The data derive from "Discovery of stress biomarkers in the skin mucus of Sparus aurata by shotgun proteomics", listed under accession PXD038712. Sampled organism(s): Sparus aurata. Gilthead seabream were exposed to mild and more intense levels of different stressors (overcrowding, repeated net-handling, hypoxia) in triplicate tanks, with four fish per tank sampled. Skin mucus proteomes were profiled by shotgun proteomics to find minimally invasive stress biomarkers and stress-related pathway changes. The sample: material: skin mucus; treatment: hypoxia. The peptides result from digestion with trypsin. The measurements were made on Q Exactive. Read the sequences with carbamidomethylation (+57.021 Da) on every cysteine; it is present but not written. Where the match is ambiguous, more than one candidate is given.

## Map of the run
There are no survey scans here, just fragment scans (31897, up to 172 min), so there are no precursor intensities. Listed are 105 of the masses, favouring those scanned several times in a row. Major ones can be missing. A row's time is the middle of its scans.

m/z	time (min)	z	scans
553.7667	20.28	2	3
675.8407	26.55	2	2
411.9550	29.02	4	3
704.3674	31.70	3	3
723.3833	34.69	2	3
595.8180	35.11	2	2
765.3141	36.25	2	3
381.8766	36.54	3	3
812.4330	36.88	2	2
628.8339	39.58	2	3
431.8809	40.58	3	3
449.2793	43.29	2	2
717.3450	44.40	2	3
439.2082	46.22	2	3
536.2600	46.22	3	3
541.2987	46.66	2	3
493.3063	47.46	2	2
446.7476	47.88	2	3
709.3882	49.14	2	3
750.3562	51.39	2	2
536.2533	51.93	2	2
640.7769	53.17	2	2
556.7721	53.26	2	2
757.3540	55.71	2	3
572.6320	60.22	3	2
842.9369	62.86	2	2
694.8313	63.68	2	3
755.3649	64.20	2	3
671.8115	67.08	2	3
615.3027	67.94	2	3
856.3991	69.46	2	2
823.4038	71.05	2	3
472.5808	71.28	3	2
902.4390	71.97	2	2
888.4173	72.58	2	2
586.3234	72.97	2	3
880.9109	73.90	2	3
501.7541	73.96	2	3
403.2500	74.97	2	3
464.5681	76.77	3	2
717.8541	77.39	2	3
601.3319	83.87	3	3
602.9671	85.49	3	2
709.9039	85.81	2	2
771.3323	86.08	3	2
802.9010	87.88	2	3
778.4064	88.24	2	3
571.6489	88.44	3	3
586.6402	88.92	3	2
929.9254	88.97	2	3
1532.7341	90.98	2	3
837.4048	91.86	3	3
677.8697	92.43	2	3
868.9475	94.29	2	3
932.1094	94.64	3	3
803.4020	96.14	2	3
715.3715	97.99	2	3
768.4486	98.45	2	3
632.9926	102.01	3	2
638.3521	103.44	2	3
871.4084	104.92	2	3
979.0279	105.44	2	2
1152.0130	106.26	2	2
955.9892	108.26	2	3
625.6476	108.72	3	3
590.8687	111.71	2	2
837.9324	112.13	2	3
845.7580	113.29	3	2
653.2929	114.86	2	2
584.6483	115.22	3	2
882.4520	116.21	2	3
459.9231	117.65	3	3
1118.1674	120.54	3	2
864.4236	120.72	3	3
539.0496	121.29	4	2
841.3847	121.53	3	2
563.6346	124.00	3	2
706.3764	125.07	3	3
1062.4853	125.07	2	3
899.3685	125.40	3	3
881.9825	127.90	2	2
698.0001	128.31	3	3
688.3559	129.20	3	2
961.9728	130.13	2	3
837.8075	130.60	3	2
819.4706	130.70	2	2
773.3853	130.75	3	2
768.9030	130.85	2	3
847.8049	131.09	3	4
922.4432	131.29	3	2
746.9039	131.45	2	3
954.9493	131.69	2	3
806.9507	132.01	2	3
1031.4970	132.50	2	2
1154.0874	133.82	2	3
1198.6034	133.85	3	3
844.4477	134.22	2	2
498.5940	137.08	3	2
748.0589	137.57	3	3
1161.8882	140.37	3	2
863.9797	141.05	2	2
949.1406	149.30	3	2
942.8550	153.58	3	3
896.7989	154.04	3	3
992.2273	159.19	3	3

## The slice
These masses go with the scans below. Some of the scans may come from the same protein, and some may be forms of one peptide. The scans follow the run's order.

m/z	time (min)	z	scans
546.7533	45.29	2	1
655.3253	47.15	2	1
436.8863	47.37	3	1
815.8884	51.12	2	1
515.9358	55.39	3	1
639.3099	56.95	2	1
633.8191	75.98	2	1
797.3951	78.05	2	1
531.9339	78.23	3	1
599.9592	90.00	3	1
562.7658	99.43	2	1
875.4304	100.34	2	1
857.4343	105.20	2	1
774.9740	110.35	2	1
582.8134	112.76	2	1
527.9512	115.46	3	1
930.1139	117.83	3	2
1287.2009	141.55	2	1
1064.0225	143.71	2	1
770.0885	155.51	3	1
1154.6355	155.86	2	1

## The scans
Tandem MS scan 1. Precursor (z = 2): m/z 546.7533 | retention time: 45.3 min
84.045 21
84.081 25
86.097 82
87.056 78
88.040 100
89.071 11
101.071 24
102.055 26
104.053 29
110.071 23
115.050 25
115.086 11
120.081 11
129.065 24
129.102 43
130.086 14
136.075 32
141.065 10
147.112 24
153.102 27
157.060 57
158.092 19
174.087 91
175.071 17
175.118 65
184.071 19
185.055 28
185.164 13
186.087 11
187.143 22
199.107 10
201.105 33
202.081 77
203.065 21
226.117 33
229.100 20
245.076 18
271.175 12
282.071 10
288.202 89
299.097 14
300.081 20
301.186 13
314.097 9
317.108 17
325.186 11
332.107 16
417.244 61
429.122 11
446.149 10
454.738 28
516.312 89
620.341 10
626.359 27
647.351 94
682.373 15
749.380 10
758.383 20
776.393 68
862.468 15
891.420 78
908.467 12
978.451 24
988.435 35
First choice: NSDEMVELR (very strong)
From: Heterogeneous nuclear ribonucleoprotein K (HNRNPK, A0A671V346)
Marked peaks: y1 +R 175.118; y2 +L 288.202; y3 +E 417.244; y4 +V 516.312; y5 +M 647.351; y6 +E 776.393; y7 +D 891.420; y8 +S 978.451; b2 +NS 202.081; b3 +D 317.108; b4 +E 446.149; y1-NH3 158.092; y2-NH3 271.175; y6-H2O 758.383; b2-H2O 184.071; b2-NH3 185.055; b3-H2O 299.097; b3-NH3 300.081; b4-NH3 429.122; a1 87.056; a2 174.087; int SD-CO 175.071; int SD 203.065; int DE 245.076; int SDE-H2O 314.097; int SDE 332.107; imm(E-H2O) 84.045; imm(L/I) 86.097; imm(D) 88.040; imm(E) 102.055; imm(M) 104.053

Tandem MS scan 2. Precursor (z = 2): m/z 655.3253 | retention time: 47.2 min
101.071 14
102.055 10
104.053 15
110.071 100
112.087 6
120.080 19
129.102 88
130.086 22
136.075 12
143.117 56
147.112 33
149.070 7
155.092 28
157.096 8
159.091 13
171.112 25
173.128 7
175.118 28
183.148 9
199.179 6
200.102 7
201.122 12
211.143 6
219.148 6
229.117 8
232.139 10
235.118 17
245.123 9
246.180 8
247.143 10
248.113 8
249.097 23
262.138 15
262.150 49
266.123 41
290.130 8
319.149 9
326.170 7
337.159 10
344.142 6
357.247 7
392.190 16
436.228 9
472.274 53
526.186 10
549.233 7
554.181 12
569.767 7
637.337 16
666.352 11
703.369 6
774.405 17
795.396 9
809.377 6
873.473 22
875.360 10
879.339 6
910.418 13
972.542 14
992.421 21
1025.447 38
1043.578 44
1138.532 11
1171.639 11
First choice: GLIDDEGHPLDK with an M+1 precursor (very strong)
From: Rapunzel 2 (rpz2, A0A671VVZ3)
Marked peaks: y1 +K 147.112; y2 +D 262.138; y4 +PL 472.274; y6 +GH 666.352; y7 +E 795.396; y8 +D 910.418; y9 +D 1025.447; y10 +I 1138.532; y10++ 569.767; b2 +GL 171.112; y1-H2O 129.102; y1-NH3 130.086; a2 143.117; int PLD 326.170; int IDD 344.142; imm(E) 102.055; imm(H) 110.071

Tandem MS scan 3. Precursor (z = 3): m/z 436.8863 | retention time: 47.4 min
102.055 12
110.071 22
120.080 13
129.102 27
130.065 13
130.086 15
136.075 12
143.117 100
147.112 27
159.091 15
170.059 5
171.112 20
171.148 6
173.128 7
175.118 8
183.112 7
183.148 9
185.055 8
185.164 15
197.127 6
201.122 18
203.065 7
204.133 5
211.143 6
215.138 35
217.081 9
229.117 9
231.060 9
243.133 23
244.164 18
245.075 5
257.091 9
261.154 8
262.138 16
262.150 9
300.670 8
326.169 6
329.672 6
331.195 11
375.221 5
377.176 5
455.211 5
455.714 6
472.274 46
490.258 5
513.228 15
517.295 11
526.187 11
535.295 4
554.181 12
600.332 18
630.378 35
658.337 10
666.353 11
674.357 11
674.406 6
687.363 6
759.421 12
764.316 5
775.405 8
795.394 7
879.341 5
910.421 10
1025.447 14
First choice: GLIDDEGHPLDK (very strong)
From: Rapunzel 2 (rpz2, A0A671VVZ3)
Marked peaks: y1 +K 147.112; y2 +D 262.138; y3 +L 375.221; y4 +P 472.274; y6 +GH 666.353; y7 +E 795.394; y8 +D 910.421; y8++ 455.714; y9 +D 1025.447; y9++ 513.228; b2 +GL 171.112; y1-H2O 129.102; y1-NH3 130.086; a2 143.117; int PLD 326.169; imm(E) 102.055; imm(H) 110.071

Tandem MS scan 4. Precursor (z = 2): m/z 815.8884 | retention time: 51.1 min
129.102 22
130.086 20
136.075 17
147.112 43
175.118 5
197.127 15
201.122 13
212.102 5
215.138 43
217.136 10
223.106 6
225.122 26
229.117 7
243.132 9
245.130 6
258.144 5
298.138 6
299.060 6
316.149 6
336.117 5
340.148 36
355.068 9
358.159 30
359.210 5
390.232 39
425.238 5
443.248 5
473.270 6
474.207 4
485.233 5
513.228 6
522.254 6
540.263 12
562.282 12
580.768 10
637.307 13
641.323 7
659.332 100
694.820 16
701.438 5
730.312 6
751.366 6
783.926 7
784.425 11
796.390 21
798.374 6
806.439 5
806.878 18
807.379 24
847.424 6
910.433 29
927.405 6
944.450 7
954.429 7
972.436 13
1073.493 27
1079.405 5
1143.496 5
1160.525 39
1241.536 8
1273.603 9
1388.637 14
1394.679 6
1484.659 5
First choice: ELDLSYNHPGDSGVK (very strong)
From: B30.2/SPRY domain-containing protein (LOC115577963, A0A671WV91)
Marked peaks: y1 +K 147.112; y4 +SGV 390.232; y6 +GD 562.282; y7 +P 659.332; y8 +H 796.390; y9 +N 910.433; y10 +Y 1073.493; y11 +S 1160.525; y11++ 580.768; y12 +L 1273.603; y12++ 637.307; y13 +D 1388.637; y13++ 694.820; y14++ +L 751.366; b2 +EL 243.132; b3 +D 358.159; b8 972.436; b11 +PGD 1241.536; b14 +SGV 1484.659; y1-H2O 129.102; y1-NH3 130.086; y7-H2O 641.323; y11-NH3 1143.496; b2-H2O 225.122; b3-H2O 340.148; b5-H2O 540.263; b8-H2O 954.429; a2 215.138; prec-H2O++ 806.878; prec-NH3++ 807.379; int LS 201.122; int LD 229.117; int DLS-H2O 298.138; int DLS 316.149; int PGDSGV 513.228; imm(Y) 136.075

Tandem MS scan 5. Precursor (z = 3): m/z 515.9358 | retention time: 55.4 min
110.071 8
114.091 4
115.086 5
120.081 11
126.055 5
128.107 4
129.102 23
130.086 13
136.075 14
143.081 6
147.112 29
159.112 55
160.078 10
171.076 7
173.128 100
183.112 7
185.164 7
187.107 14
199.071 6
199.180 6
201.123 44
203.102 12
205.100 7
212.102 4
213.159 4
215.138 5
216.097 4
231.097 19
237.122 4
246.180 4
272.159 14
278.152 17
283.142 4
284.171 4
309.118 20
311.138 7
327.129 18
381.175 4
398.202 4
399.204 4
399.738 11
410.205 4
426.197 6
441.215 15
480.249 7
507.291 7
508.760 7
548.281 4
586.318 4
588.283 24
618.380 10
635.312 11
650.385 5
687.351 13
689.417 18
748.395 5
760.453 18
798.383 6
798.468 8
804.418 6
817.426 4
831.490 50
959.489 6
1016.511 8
First choice: SVTELGPNLSYTHK (very strong)
From: Zgc:152891 (zgc:152891, A0A671UZ76)
Marked peaks: y1 +K 147.112; y2 +H 284.171; y4 +YT 548.281; y5 +S 635.312; y6 +L 748.395; y8 +PN 959.489; y8++ 480.249; y9 +G 1016.511; y9++ 508.760; b2 +SV 187.107; y1-H2O 129.102; y1-NH3 130.086; a2 159.112; imm(H) 110.071; imm(Y) 136.075

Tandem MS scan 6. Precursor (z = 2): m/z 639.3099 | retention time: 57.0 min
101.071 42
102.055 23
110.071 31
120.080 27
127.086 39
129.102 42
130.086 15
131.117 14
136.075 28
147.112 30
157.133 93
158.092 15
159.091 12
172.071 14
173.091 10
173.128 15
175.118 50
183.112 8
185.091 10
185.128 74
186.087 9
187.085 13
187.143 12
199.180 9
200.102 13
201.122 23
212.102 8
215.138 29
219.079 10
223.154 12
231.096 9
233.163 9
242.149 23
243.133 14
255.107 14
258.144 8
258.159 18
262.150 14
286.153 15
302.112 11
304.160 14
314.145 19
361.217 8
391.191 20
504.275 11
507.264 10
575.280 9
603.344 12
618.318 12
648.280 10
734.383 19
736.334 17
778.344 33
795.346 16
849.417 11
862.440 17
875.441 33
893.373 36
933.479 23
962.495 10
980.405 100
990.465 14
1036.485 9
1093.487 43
First choice: ALLSDCNLSER (very strong)
From: a variant or close relative of B30.2/SPRY domain-containing protein (LOC115577963, A0A671WV91)
Marked peaks: y1 +R 175.118; y2 +E 304.160; y3 +S 391.191; y4 +L 504.275; y5 +N 618.318; y6 +C 778.344; y7 +D 893.373; y8 +S 980.405; y9 +L 1093.487; b2 +AL 185.128; y1-NH3 158.092; y2-H2O 286.153; a2 157.133; imm(E) 102.055

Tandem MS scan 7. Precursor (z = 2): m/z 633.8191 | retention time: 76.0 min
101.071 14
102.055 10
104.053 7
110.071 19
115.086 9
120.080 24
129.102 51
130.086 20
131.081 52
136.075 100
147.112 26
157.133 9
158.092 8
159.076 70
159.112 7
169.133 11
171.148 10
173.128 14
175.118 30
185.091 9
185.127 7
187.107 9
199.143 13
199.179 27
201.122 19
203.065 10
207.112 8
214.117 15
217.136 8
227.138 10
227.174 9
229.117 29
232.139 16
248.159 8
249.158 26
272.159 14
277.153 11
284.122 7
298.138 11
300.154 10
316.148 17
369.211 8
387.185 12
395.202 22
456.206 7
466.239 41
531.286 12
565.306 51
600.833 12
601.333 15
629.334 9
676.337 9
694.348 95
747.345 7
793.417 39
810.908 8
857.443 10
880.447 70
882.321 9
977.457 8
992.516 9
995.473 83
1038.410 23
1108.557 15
First choice: SALDSVEVAYGR (very strong)
From: Nuclear pore complex protein Nup93 (NUP93, A0A671V5B0)
Marked peaks: y1 +R 175.118; y2 +G 232.139; y3 +Y 395.202; y4 +A 466.239; y5 +V 565.306; y6 +E 694.348; y7 +V 793.417; y8 +S 880.447; y9 +D 995.473; y10 +L 1108.557; b2 +SA 159.076; b3 +L 272.159; b4 +D 387.185; y1-NH3 158.092; y6-H2O 676.337; y9-H2O 977.457; b5-H2O 456.206; a2 131.081; int AL-CO 157.133; int SV-CO 159.112; int AL 185.127; int SV 187.107; int LD-CO 201.122; int DS 203.065; int LD 229.117; int LDS-H2O 298.138; int ALD 300.154; int LDS 316.148; imm(E) 102.055; imm(Y) 136.075

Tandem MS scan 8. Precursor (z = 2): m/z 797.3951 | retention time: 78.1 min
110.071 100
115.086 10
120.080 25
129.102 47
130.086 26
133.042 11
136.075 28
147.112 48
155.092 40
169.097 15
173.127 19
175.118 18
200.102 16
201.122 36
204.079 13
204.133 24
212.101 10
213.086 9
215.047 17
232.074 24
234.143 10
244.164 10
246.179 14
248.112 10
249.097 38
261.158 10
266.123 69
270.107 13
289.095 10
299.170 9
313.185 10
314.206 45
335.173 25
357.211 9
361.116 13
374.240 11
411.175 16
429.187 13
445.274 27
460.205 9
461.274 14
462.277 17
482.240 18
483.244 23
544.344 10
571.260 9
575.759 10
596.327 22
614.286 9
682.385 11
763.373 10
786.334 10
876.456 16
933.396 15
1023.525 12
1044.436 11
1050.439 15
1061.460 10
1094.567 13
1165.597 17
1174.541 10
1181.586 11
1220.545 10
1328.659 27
First choice: HQYAAFNSMVAQVK (very strong)
From: Rapunzel 2 (rpz2, A0A671VVZ3)
Marked peaks: y1 +K 147.112; y2 +V 246.179; y3 +Q 374.240; y4 +A 445.274; y5 +V 544.344; y8 +NSM 876.456; y9 +F 1023.525; y10 +A 1094.567; y11 +A 1165.597; y12 +Y 1328.659; b2 +HQ 266.123; b3 +Y 429.187; b5 +AA 571.260; b8++ +FNS 460.205; b9 +M 1050.439; b11 +VA 1220.545; y1-H2O 129.102; y1-NH3 130.086; y3-NH3 357.211; b2-H2O 248.112; b2-NH3 249.097; b3-H2O 411.175; int AQ 200.102; int VAQ 299.170; imm(H) 110.071; imm(F) 120.080; imm(Y) 136.075

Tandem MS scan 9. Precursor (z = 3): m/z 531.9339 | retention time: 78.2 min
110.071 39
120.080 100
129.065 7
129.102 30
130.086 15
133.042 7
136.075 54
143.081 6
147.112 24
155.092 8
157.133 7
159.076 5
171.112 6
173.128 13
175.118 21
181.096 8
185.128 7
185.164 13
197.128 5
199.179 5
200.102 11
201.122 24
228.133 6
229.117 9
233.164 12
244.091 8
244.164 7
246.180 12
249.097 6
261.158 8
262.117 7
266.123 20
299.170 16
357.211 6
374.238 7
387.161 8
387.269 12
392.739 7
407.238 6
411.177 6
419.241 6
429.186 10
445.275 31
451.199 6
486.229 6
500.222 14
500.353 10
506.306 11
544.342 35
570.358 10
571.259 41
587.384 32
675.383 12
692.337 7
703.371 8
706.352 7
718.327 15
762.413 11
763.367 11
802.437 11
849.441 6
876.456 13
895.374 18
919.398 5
The same neutral mass as scan 8, in a different charge state and at about the same time. The peaks in common include that scan's b3, b5, y1, y2, y3, y4, y5 and y8.
First choice: HQYAAFNSMVAQVK (very strong)
From: Rapunzel 2 (rpz2, A0A671VVZ3)
Marked peaks: y1 +K 147.112; y2 +V 246.180; y3 +Q 374.238; y4 +A 445.275; y5 +V 544.342; y6 +M 675.383; y7 +S 762.413; y8 +N 876.456; b2 +HQ 266.123; b3 +Y 429.186; b4 +A 500.222; b5 +A 571.259; b6 +F 718.327; b8 +NS 919.398; y1-H2O 129.102; y1-NH3 130.086; y3-NH3 357.211; b2-NH3 249.097; b3-H2O 411.177; b8-H2O++ 451.199; int AA 143.081; int VA 171.112; int AQ 200.102; int QV 228.133; int FN 262.117; int VAQ 299.170; imm(H) 110.071; imm(F) 120.080; imm(Y) 136.075

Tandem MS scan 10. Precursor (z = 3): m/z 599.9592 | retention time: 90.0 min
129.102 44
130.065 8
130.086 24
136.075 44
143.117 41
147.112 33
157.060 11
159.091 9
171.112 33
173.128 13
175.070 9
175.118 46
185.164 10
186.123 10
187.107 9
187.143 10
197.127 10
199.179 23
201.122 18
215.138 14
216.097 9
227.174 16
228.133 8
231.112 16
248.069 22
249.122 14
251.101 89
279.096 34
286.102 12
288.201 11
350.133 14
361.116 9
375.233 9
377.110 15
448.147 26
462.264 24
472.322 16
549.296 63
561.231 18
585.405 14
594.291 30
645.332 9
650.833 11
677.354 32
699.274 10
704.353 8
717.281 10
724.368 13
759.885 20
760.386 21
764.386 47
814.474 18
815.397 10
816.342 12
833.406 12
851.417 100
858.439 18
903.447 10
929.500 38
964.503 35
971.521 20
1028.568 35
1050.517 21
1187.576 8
First choice: SCEALSSVLSSQSSSLR (weak) or SCEALSSVISSQSSSLR (weak)
The I/L forms fit the peaks equally well.
From: B30.2/SPRY domain-containing protein (LOC115577963, A0A671WV91)
Marked peaks, assuming the first: y1 +R 175.118; y2 +L 288.201; y3 +S 375.233; y4 +S 462.264; y5 +S 549.296; y6 +Q 677.354; y7 +S 764.386; y8 +S 851.417; y9 +L 964.503; b2 +SC 248.069; b3 +E 377.110; b4 +A 448.147; b5 +L 561.231; y8-H2O 833.406; b7-H2O 717.281; int CEA 361.116

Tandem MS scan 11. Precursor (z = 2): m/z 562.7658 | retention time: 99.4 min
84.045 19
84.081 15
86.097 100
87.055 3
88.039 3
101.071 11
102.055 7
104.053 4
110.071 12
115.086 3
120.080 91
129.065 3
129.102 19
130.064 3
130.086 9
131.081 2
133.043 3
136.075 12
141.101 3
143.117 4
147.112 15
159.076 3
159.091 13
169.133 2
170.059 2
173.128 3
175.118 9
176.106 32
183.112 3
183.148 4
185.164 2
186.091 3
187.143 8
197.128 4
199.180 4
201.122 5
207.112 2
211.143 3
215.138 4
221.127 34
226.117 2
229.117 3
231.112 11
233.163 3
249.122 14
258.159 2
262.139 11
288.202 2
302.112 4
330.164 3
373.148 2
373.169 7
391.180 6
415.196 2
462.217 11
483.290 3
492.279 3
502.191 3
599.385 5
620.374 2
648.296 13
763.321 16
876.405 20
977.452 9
First choice: FTLDWAEDK (very strong)
From: B30.2/SPRY domain-containing protein (LOC115577963, A0A671WV91)
Marked peaks: y1 +K 147.112; y2 +D 262.139; y3 +E 391.180; y4 +A 462.217; y5 +W 648.296; y6 +D 763.321; y7 +L 876.405; y8 +T 977.452; b2 +FT 249.122; y1-H2O 129.102; y1-NH3 130.086; y3-H2O 373.169; b2-H2O 231.112; a2 221.127; int TL-CO 187.143; int TL-H2O 197.128; int LD-CO 201.122; int TL 215.138; int LD 229.117; int DW 302.112; int TLD 330.164; int DWA 373.148; int LDW 415.196; int DWAE 502.191; imm(E-H2O) 84.045; imm(K-NH3) 84.081; imm(L/I) 86.097; imm(D) 88.039; imm(E) 102.055; imm(F) 120.080; imm(W) 159.091

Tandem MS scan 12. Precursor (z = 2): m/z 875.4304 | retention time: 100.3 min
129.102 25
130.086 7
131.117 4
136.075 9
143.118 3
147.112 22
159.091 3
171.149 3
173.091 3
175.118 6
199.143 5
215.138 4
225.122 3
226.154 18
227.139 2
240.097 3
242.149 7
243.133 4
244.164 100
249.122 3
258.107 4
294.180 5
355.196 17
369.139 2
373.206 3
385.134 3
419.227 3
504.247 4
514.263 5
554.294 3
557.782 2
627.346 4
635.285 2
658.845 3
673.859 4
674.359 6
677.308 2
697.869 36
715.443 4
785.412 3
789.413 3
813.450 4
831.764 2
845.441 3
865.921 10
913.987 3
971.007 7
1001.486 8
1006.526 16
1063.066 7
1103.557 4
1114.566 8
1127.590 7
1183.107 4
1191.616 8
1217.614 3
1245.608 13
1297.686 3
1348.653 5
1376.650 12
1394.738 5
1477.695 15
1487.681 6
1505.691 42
First choice: unknown

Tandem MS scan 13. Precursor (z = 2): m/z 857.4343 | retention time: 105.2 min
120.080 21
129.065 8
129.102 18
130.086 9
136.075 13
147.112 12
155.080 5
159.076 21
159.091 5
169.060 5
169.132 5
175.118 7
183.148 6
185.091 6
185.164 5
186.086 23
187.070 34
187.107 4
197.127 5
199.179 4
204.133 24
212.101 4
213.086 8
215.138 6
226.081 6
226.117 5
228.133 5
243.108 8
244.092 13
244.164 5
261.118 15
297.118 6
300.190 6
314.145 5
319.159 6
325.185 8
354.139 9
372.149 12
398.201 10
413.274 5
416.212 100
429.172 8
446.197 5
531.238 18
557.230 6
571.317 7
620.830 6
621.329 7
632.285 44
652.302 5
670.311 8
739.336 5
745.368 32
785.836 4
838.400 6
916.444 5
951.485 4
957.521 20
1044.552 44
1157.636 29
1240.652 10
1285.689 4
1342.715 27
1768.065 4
First choice: DAGQGQLSVLITDPDGK (strong)
Marked peaks: y1 +K 147.112; y2 +G 204.133; y3 +D 319.159; y4 +P 416.212; y5 +D 531.238; y6 +T 632.285; y7 +I 745.368; y9 +VL 957.521; y10 +S 1044.552; y11 +L 1157.636; y12 +Q 1285.689; y13 +G 1342.715; b2 +DA 187.070; b3 +G 244.092; b4 +Q 372.149; b5 +G 429.172; b6 +Q 557.230; b7 +L 670.311; y1-H2O 129.102; y1-NH3 130.086; y2-NH3 187.107; y4-H2O 398.201; b2-H2O 169.060; b3-H2O 226.081; b4-H2O 354.139; b7-H2O 652.302; b8-H2O 739.336; b9-H2O 838.400; b10-H2O 951.485; a2 159.076; int AG 129.065; int DP-CO 185.091; int GQ 186.086; int IT-H2O 197.127; int DP 213.086; int IT 215.138; int GQG 243.108; int LSV 300.190; int QGQ 314.145; int LSVL 413.274

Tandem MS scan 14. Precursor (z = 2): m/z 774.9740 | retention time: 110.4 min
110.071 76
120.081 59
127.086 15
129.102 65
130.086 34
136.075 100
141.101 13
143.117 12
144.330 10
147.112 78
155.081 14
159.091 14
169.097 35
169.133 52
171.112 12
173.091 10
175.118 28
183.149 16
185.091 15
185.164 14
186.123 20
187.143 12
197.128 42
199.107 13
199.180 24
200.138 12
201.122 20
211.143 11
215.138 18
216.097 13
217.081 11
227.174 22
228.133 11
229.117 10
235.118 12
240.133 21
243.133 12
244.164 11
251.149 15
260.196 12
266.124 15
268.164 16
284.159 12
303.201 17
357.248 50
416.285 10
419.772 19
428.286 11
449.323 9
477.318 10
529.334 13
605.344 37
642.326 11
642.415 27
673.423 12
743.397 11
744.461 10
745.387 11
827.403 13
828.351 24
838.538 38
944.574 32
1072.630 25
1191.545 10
First choice: LLIHQSLAGSIIGVK (very strong)
From: Heterogeneous nuclear ribonucleoprotein K (HNRNPK, A0A671V346)
Marked peaks: y1 +K 147.112; y3 +GV 303.201; y4 +I 416.285; y7 +GSI 673.423; y8 +A 744.461; y10 +SL 944.574; y11 +Q 1072.630; y12++ +H 605.344; b2 +LL 227.174; b4 +IH 477.318; y1-H2O 129.102; y1-NH3 130.086; a2 199.180; a4 449.323; int AGS 216.097; imm(H) 110.071

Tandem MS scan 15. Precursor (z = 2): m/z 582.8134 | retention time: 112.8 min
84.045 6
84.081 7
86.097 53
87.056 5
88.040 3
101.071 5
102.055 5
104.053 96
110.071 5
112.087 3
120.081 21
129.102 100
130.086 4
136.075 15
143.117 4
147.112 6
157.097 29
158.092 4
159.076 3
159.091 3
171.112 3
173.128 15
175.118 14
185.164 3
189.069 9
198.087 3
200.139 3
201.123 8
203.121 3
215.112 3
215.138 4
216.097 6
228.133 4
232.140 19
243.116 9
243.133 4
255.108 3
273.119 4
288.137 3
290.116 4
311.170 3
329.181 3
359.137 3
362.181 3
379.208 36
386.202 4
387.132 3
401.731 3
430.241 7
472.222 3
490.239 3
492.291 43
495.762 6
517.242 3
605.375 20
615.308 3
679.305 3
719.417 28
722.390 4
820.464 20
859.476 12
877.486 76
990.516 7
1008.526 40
First choice: GVMGTNLLFGR (very strong)
From: Rapunzel 2 (rpz2, A0A671VVZ3)
Marked peaks: y1 +R 175.118; y2 +G 232.140; y3 +F 379.208; y4 +L 492.291; y5 +L 605.375; y6 +N 719.417; y7 +T 820.464; y8 +G 877.486; y9 +M 1008.526; b2 +GV 157.097; b3 +M 288.137; y1-NH3 158.092; y2-NH3 215.112; y3-NH3 362.181; y7-H2O++ 401.731; y8-H2O 859.476; y8-H2O++ 430.241; y9-H2O++ 495.762; a2 129.102; int GT 159.076; int MG 189.069; int TN-H2O 198.087; int NL-CO 200.139; int TN 216.097; int NL 228.133; int GTN-H2O 255.108; int GTN 273.119; int MGT 290.116; int TNL-H2O 311.170; int TNL 329.181; int GTNL 386.202; imm(L/I) 86.097; imm(N) 87.056; imm(M) 104.053; imm(R-NH3) 112.087; imm(F) 120.081

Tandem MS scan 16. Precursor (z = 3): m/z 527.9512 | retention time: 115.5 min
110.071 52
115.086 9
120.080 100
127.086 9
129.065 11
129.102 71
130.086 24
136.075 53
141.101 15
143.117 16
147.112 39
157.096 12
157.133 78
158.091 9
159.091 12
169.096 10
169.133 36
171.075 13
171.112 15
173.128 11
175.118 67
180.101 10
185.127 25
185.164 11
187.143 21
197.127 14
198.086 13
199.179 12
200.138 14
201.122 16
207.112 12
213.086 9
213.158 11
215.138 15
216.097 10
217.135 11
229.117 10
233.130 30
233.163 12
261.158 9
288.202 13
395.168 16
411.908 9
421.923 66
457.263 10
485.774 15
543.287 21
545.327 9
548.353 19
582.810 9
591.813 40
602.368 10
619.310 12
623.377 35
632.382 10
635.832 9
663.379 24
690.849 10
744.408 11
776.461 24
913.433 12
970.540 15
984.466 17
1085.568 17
First choice: ALESPNGHLDLFLR (very strong)
From: B30.2/SPRY domain-containing protein (LOC115577963, A0A671WV91) (or a close relative)
Marked peaks: y1 +R 175.118; y2 +L 288.202; y4 +LF 548.353; y5 +D 663.379; y6 +L 776.461; y7++ +H 457.263; y8 +G 970.540; y8++ 485.774; b2 +AL 185.127; y1-NH3 158.091; y10-NH3++ 582.810; y12-NH3++ 690.849; a2 157.133; imm(H) 110.071; imm(F) 120.080

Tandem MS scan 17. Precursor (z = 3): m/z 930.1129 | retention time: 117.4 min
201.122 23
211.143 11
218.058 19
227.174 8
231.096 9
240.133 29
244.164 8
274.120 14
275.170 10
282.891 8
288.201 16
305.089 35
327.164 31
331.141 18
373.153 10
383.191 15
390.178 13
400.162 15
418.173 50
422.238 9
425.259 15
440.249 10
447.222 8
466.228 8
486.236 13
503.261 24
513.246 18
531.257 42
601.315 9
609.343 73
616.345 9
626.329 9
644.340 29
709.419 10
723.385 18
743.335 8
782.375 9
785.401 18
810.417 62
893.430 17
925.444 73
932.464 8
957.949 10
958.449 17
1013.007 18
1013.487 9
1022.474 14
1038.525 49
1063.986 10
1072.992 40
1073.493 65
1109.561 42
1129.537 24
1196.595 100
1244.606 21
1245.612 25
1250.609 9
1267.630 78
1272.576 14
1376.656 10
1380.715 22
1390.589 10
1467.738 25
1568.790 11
First choice: LSGCLITEEGCTSLASALDSNPSHLR (very strong)
From: B30.2/SPRY domain-containing protein (LOC115577963, A0A671WV91)
Marked peaks: y2 +LR 288.201; y3 +H 425.259; y5 +PS 609.343; y6 +N 723.385; y7 +S 810.417; y8 +D 925.444; y9 +L 1038.525; y10 +A 1109.561; y11 +S 1196.595; y12 +A 1267.630; y13 +L 1380.715; y14 +S 1467.738; y15 +T 1568.790; y17++ +GC 893.430; y18++ +E 957.949; y19++ +E 1022.474; y20++ +T 1072.992; y21++ +I 1129.537; b2 +LS 201.122; b4 +GC 418.173; b5 +L 531.257; b6 +I 644.340; y12-NH3 1250.609; y20-H2O++ 1063.986; b3-H2O 240.133; b4-H2O 400.162; b5-H2O 513.246; b6-H2O 626.329; b13-H2O 1390.589; a4 390.178; a5 503.261; a6 616.345; int GC 218.058; int LI 227.174; int TE 231.096; int CL 274.120; int SGC 305.089; int GCL 331.141; y18++ isotope 958.449; y20++ isotope 1073.493

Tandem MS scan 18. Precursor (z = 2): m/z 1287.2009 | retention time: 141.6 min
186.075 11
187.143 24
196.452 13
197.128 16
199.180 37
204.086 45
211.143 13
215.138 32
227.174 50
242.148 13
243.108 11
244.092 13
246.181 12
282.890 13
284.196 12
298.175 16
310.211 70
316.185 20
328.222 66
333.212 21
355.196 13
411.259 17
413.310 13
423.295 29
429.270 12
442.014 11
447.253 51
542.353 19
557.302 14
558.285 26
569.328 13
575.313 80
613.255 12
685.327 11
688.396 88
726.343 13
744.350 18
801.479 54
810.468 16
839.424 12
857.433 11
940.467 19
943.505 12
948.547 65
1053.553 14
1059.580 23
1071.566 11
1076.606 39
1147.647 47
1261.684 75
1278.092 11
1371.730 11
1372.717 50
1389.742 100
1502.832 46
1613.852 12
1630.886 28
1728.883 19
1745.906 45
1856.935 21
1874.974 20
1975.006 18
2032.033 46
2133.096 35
First choice: IITITGTQDQIQNAQFLLQNSVK (very strong)
From: Heterogeneous nuclear ribonucleoprotein K (HNRNPK, A0A671V346)
Marked peaks: y2 +VK 246.181; y3 +S 333.212; y4 +N 447.253; y5 +Q 575.313; y6 +L 688.396; y7 +L 801.479; y8 +F 948.547; y9 +Q 1076.606; y10 +A 1147.647; y11 +N 1261.684; y12 +Q 1389.742; y13 +I 1502.832; y14 +Q 1630.886; y15 +D 1745.906; y17 +TQ 1975.006; y18 +G 2032.033; y19 +T 2133.096; b2 +II 227.174; b3 +T 328.222; b5 +IT 542.353; b9 943.505; b10 +Q 1071.566; y3-NH3 316.185; y5-H2O 557.302; y5-NH3 558.285; y9-NH3 1059.580; y12-H2O 1371.730; y12-NH3 1372.717; y14-NH3 1613.852; y15-NH3 1728.883; y16-NH3 1856.935; b3-H2O 310.211; b4-H2O 423.295; b8-H2O 810.468; b10-H2O 1053.553; a2 199.180; int IT-CO 187.143; int IT-H2O 197.128; int IT 215.138; int QI 242.148; int QN 243.108; int QD 244.092; int ITIT 429.270

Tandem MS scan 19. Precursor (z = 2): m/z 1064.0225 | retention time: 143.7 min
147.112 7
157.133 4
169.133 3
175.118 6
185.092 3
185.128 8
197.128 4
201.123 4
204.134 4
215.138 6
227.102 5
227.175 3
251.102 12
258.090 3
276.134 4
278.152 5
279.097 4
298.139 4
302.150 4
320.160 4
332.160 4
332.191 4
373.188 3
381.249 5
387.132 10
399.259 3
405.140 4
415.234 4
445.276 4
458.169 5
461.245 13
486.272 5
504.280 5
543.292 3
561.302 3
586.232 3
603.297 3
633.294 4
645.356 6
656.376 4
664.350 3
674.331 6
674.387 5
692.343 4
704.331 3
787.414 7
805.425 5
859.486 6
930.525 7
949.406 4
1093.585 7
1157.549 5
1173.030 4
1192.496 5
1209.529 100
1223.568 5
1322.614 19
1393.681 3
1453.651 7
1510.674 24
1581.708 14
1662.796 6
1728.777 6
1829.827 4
First choice: ALITFAGMIPYNMAGDTNAR (very strong)
From: Nuclear pore complex protein Nup93 (NUP93, A0A671V5B0)
Marked peaks: y1 +R 175.118; y4 +TNA 461.245; y6 +GD 633.294; y7 +A 704.331; y9 +NM 949.406; y11 +PY 1209.529; y12 +I 1322.614; y13 +M 1453.651; y14 +G 1510.674; y15 +A 1581.708; y16 +F 1728.777; y17 +T 1829.827; b2 +AL 185.128; b4 +IT 399.259; b7 +FAG 674.387; b8 +M 805.425; y11-NH3 1192.496; b4-H2O 381.249; b7-H2O 656.376; b8-H2O 787.414; a2 157.133; int IT-H2O 197.128; int IT 215.138; int LI 227.175; int FAG 276.134; int GMI 302.150; int TFA 320.160; int AGMI 373.188

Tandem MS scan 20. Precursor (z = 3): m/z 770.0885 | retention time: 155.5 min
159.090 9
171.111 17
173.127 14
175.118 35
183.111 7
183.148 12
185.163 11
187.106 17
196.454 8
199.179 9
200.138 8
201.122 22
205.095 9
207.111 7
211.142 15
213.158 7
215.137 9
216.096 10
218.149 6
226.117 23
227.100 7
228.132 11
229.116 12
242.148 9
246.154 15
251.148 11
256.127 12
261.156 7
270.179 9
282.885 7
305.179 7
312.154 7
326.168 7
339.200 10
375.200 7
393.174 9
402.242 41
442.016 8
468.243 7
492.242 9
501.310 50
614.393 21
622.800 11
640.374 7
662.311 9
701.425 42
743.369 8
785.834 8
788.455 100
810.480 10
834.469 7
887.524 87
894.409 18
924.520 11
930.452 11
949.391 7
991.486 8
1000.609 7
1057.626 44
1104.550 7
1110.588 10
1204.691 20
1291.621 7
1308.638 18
First choice: VSSFASSIDPLFGIVSSLVGVAR (very strong)
From: Rapunzel 2 (rpz2, A0A671VVZ3)
Marked peaks: y1 +R 175.118; y2 +A 246.154; y4 +GV 402.242; y5 +V 501.310; y6 +L 614.393; y7 +S 701.425; y8 +S 788.455; y9 +V 887.524; y10 +I 1000.609; y11 +G 1057.626; y12 +F 1204.691; b2 +VS 187.106; b5 +SFA 492.242; b9 894.409; b11 +PL 1104.550; b13 +FG 1308.638; b3-H2O 256.127; int GI 171.111; int SI-CO 173.127; int SI-H2O 183.111; int PL-CO 183.148; int IV-CO 185.163; int SI 201.122; int FG 205.095; int PL 211.142; int IV 213.158; int GVA 228.132; int ID 229.116; int LF 261.156; int GIV 270.179; int IDP 326.168; int SSFA 393.174

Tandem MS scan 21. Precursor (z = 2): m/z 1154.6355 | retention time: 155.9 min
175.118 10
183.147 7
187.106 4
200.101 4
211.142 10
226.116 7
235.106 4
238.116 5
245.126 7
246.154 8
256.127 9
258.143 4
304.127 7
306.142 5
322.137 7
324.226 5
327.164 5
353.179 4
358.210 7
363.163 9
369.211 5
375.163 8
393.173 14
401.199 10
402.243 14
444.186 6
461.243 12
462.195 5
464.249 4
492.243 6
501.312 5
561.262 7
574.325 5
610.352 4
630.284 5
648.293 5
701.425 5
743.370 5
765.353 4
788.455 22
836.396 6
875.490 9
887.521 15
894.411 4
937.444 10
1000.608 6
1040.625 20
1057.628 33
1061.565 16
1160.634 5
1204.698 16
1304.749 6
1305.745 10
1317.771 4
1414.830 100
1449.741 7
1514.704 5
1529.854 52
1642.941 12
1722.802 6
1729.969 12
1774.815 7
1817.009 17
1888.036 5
The same neutral mass as scan 20, in a different charge state and at about the same time. Shared peaks include scan 20's y4, y5, y7, y8, y9, y10, y11 and y12.
First choice: VSSFASSIDPLFGIVSSLVGVAR (very strong)
From: Rapunzel 2 (rpz2, A0A671VVZ3)
Marked peaks: y1 +R 175.118; y2 +A 246.154; y4 +GV 402.243; y5 +V 501.312; y7 +SL 701.425; y8 +S 788.455; y9 +V 887.521; y10 +I 1000.608; y11 +G 1057.628; y12 +F 1204.698; y13 +L 1317.771; y14 +P 1414.830; y15 +D 1529.854; y16 +I 1642.941; y17 +S 1729.969; y18 +S 1817.009; y19 +A 1888.036; y21++ +SF 1061.565; b2 +VS 187.106; b5 +SFA 492.243; b9 894.411; b3-H2O 256.127; b6-H2O 561.262; b7-H2O 648.293; a5 464.249; int PL-CO 183.147; int PL 211.142; int SF 235.106; int SSF-H2O 304.127; int SFA 306.142; int SSF 322.137; int PLF 358.210; int SSFA 393.173
Probable second peptide in the scan: LLPGLTLQGQITNNPQPYSTFEITASDSIESK (3+), giving b3 324.226; y7 765.353; y8 836.396; y9 937.444; y14 1514.704; y16 1774.815

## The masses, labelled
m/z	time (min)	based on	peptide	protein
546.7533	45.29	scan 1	NSDEMVELR	HNRNPK
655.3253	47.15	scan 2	GLIDDEGHPLDK with an M+1 precursor	rpz2
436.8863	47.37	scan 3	GLIDDEGHPLDK	rpz2
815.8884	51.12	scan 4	ELDLSYNHPGDSGVK	B30.2/SPRY domain-containing protein (A0A671WV91)
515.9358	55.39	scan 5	SVTELGPNLSYTHK	Zgc:152891 (A0A671UZ76)
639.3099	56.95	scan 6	ALLSDCNLSER	a variant or close relative of B30.2/SPRY domain-containing protein (A0A671WV91)
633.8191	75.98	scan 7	SALDSVEVAYGR	NUP93
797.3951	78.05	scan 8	HQYAAFNSMVAQVK	rpz2
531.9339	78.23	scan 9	HQYAAFNSMVAQVK	rpz2
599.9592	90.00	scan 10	SCEALSSVLSSQSSSLR (I or L uncertain)	B30.2/SPRY domain-containing protein (A0A671WV91)
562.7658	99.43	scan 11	FTLDWAEDK	B30.2/SPRY domain-containing protein (A0A671WV91)
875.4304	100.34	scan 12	unknown	-
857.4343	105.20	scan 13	DAGQGQLSVLITDPDGK	-
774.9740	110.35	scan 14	LLIHQSLAGSIIGVK	HNRNPK
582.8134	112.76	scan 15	GVMGTNLLFGR	rpz2
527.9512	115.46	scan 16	ALESPNGHLDLFLR	B30.2/SPRY domain-containing protein (A0A671WV91) (or a close relative)
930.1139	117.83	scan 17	LSGCLITEEGCTSLASALDSNPSHLR	B30.2/SPRY domain-containing protein (A0A671WV91)
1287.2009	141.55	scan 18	IITITGTQDQIQNAQFLLQNSVK	HNRNPK
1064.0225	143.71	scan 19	ALITFAGMIPYNMAGDTNAR	NUP93
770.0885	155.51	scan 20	VSSFASSIDPLFGIVSSLVGVAR	rpz2
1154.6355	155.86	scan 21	VSSFASSIDPLFGIVSSLVGVAR	rpz2

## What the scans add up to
- Scans 1, 14 and 18: 3 peptides of Heterogeneous nuclear ribonucleoprotein K (HNRNPK, A0A671V346). These scans cover residues 38-46, 125-139 and 407-429 of its 436 residues.
- Scans 2, 3, 8, 9, 15, 20 and 21: 4 peptides of Rapunzel 2 (rpz2, A0A671VVZ3). These scans cover residues 21-43, 45-56, 97-110 and 142-152 of its 228 residues.
- Scans 4, 6, 10, 11, 16 and 17: 6 peptides of B30.2/SPRY domain-containing protein (LOC115577963, A0A671WV91) or of its close relatives.
- Scans 7 and 19: 2 peptides of Nuclear pore complex protein Nup93 (NUP93, A0A671V5B0). These scans cover residues 176-187 and 792-811 of its 820 residues.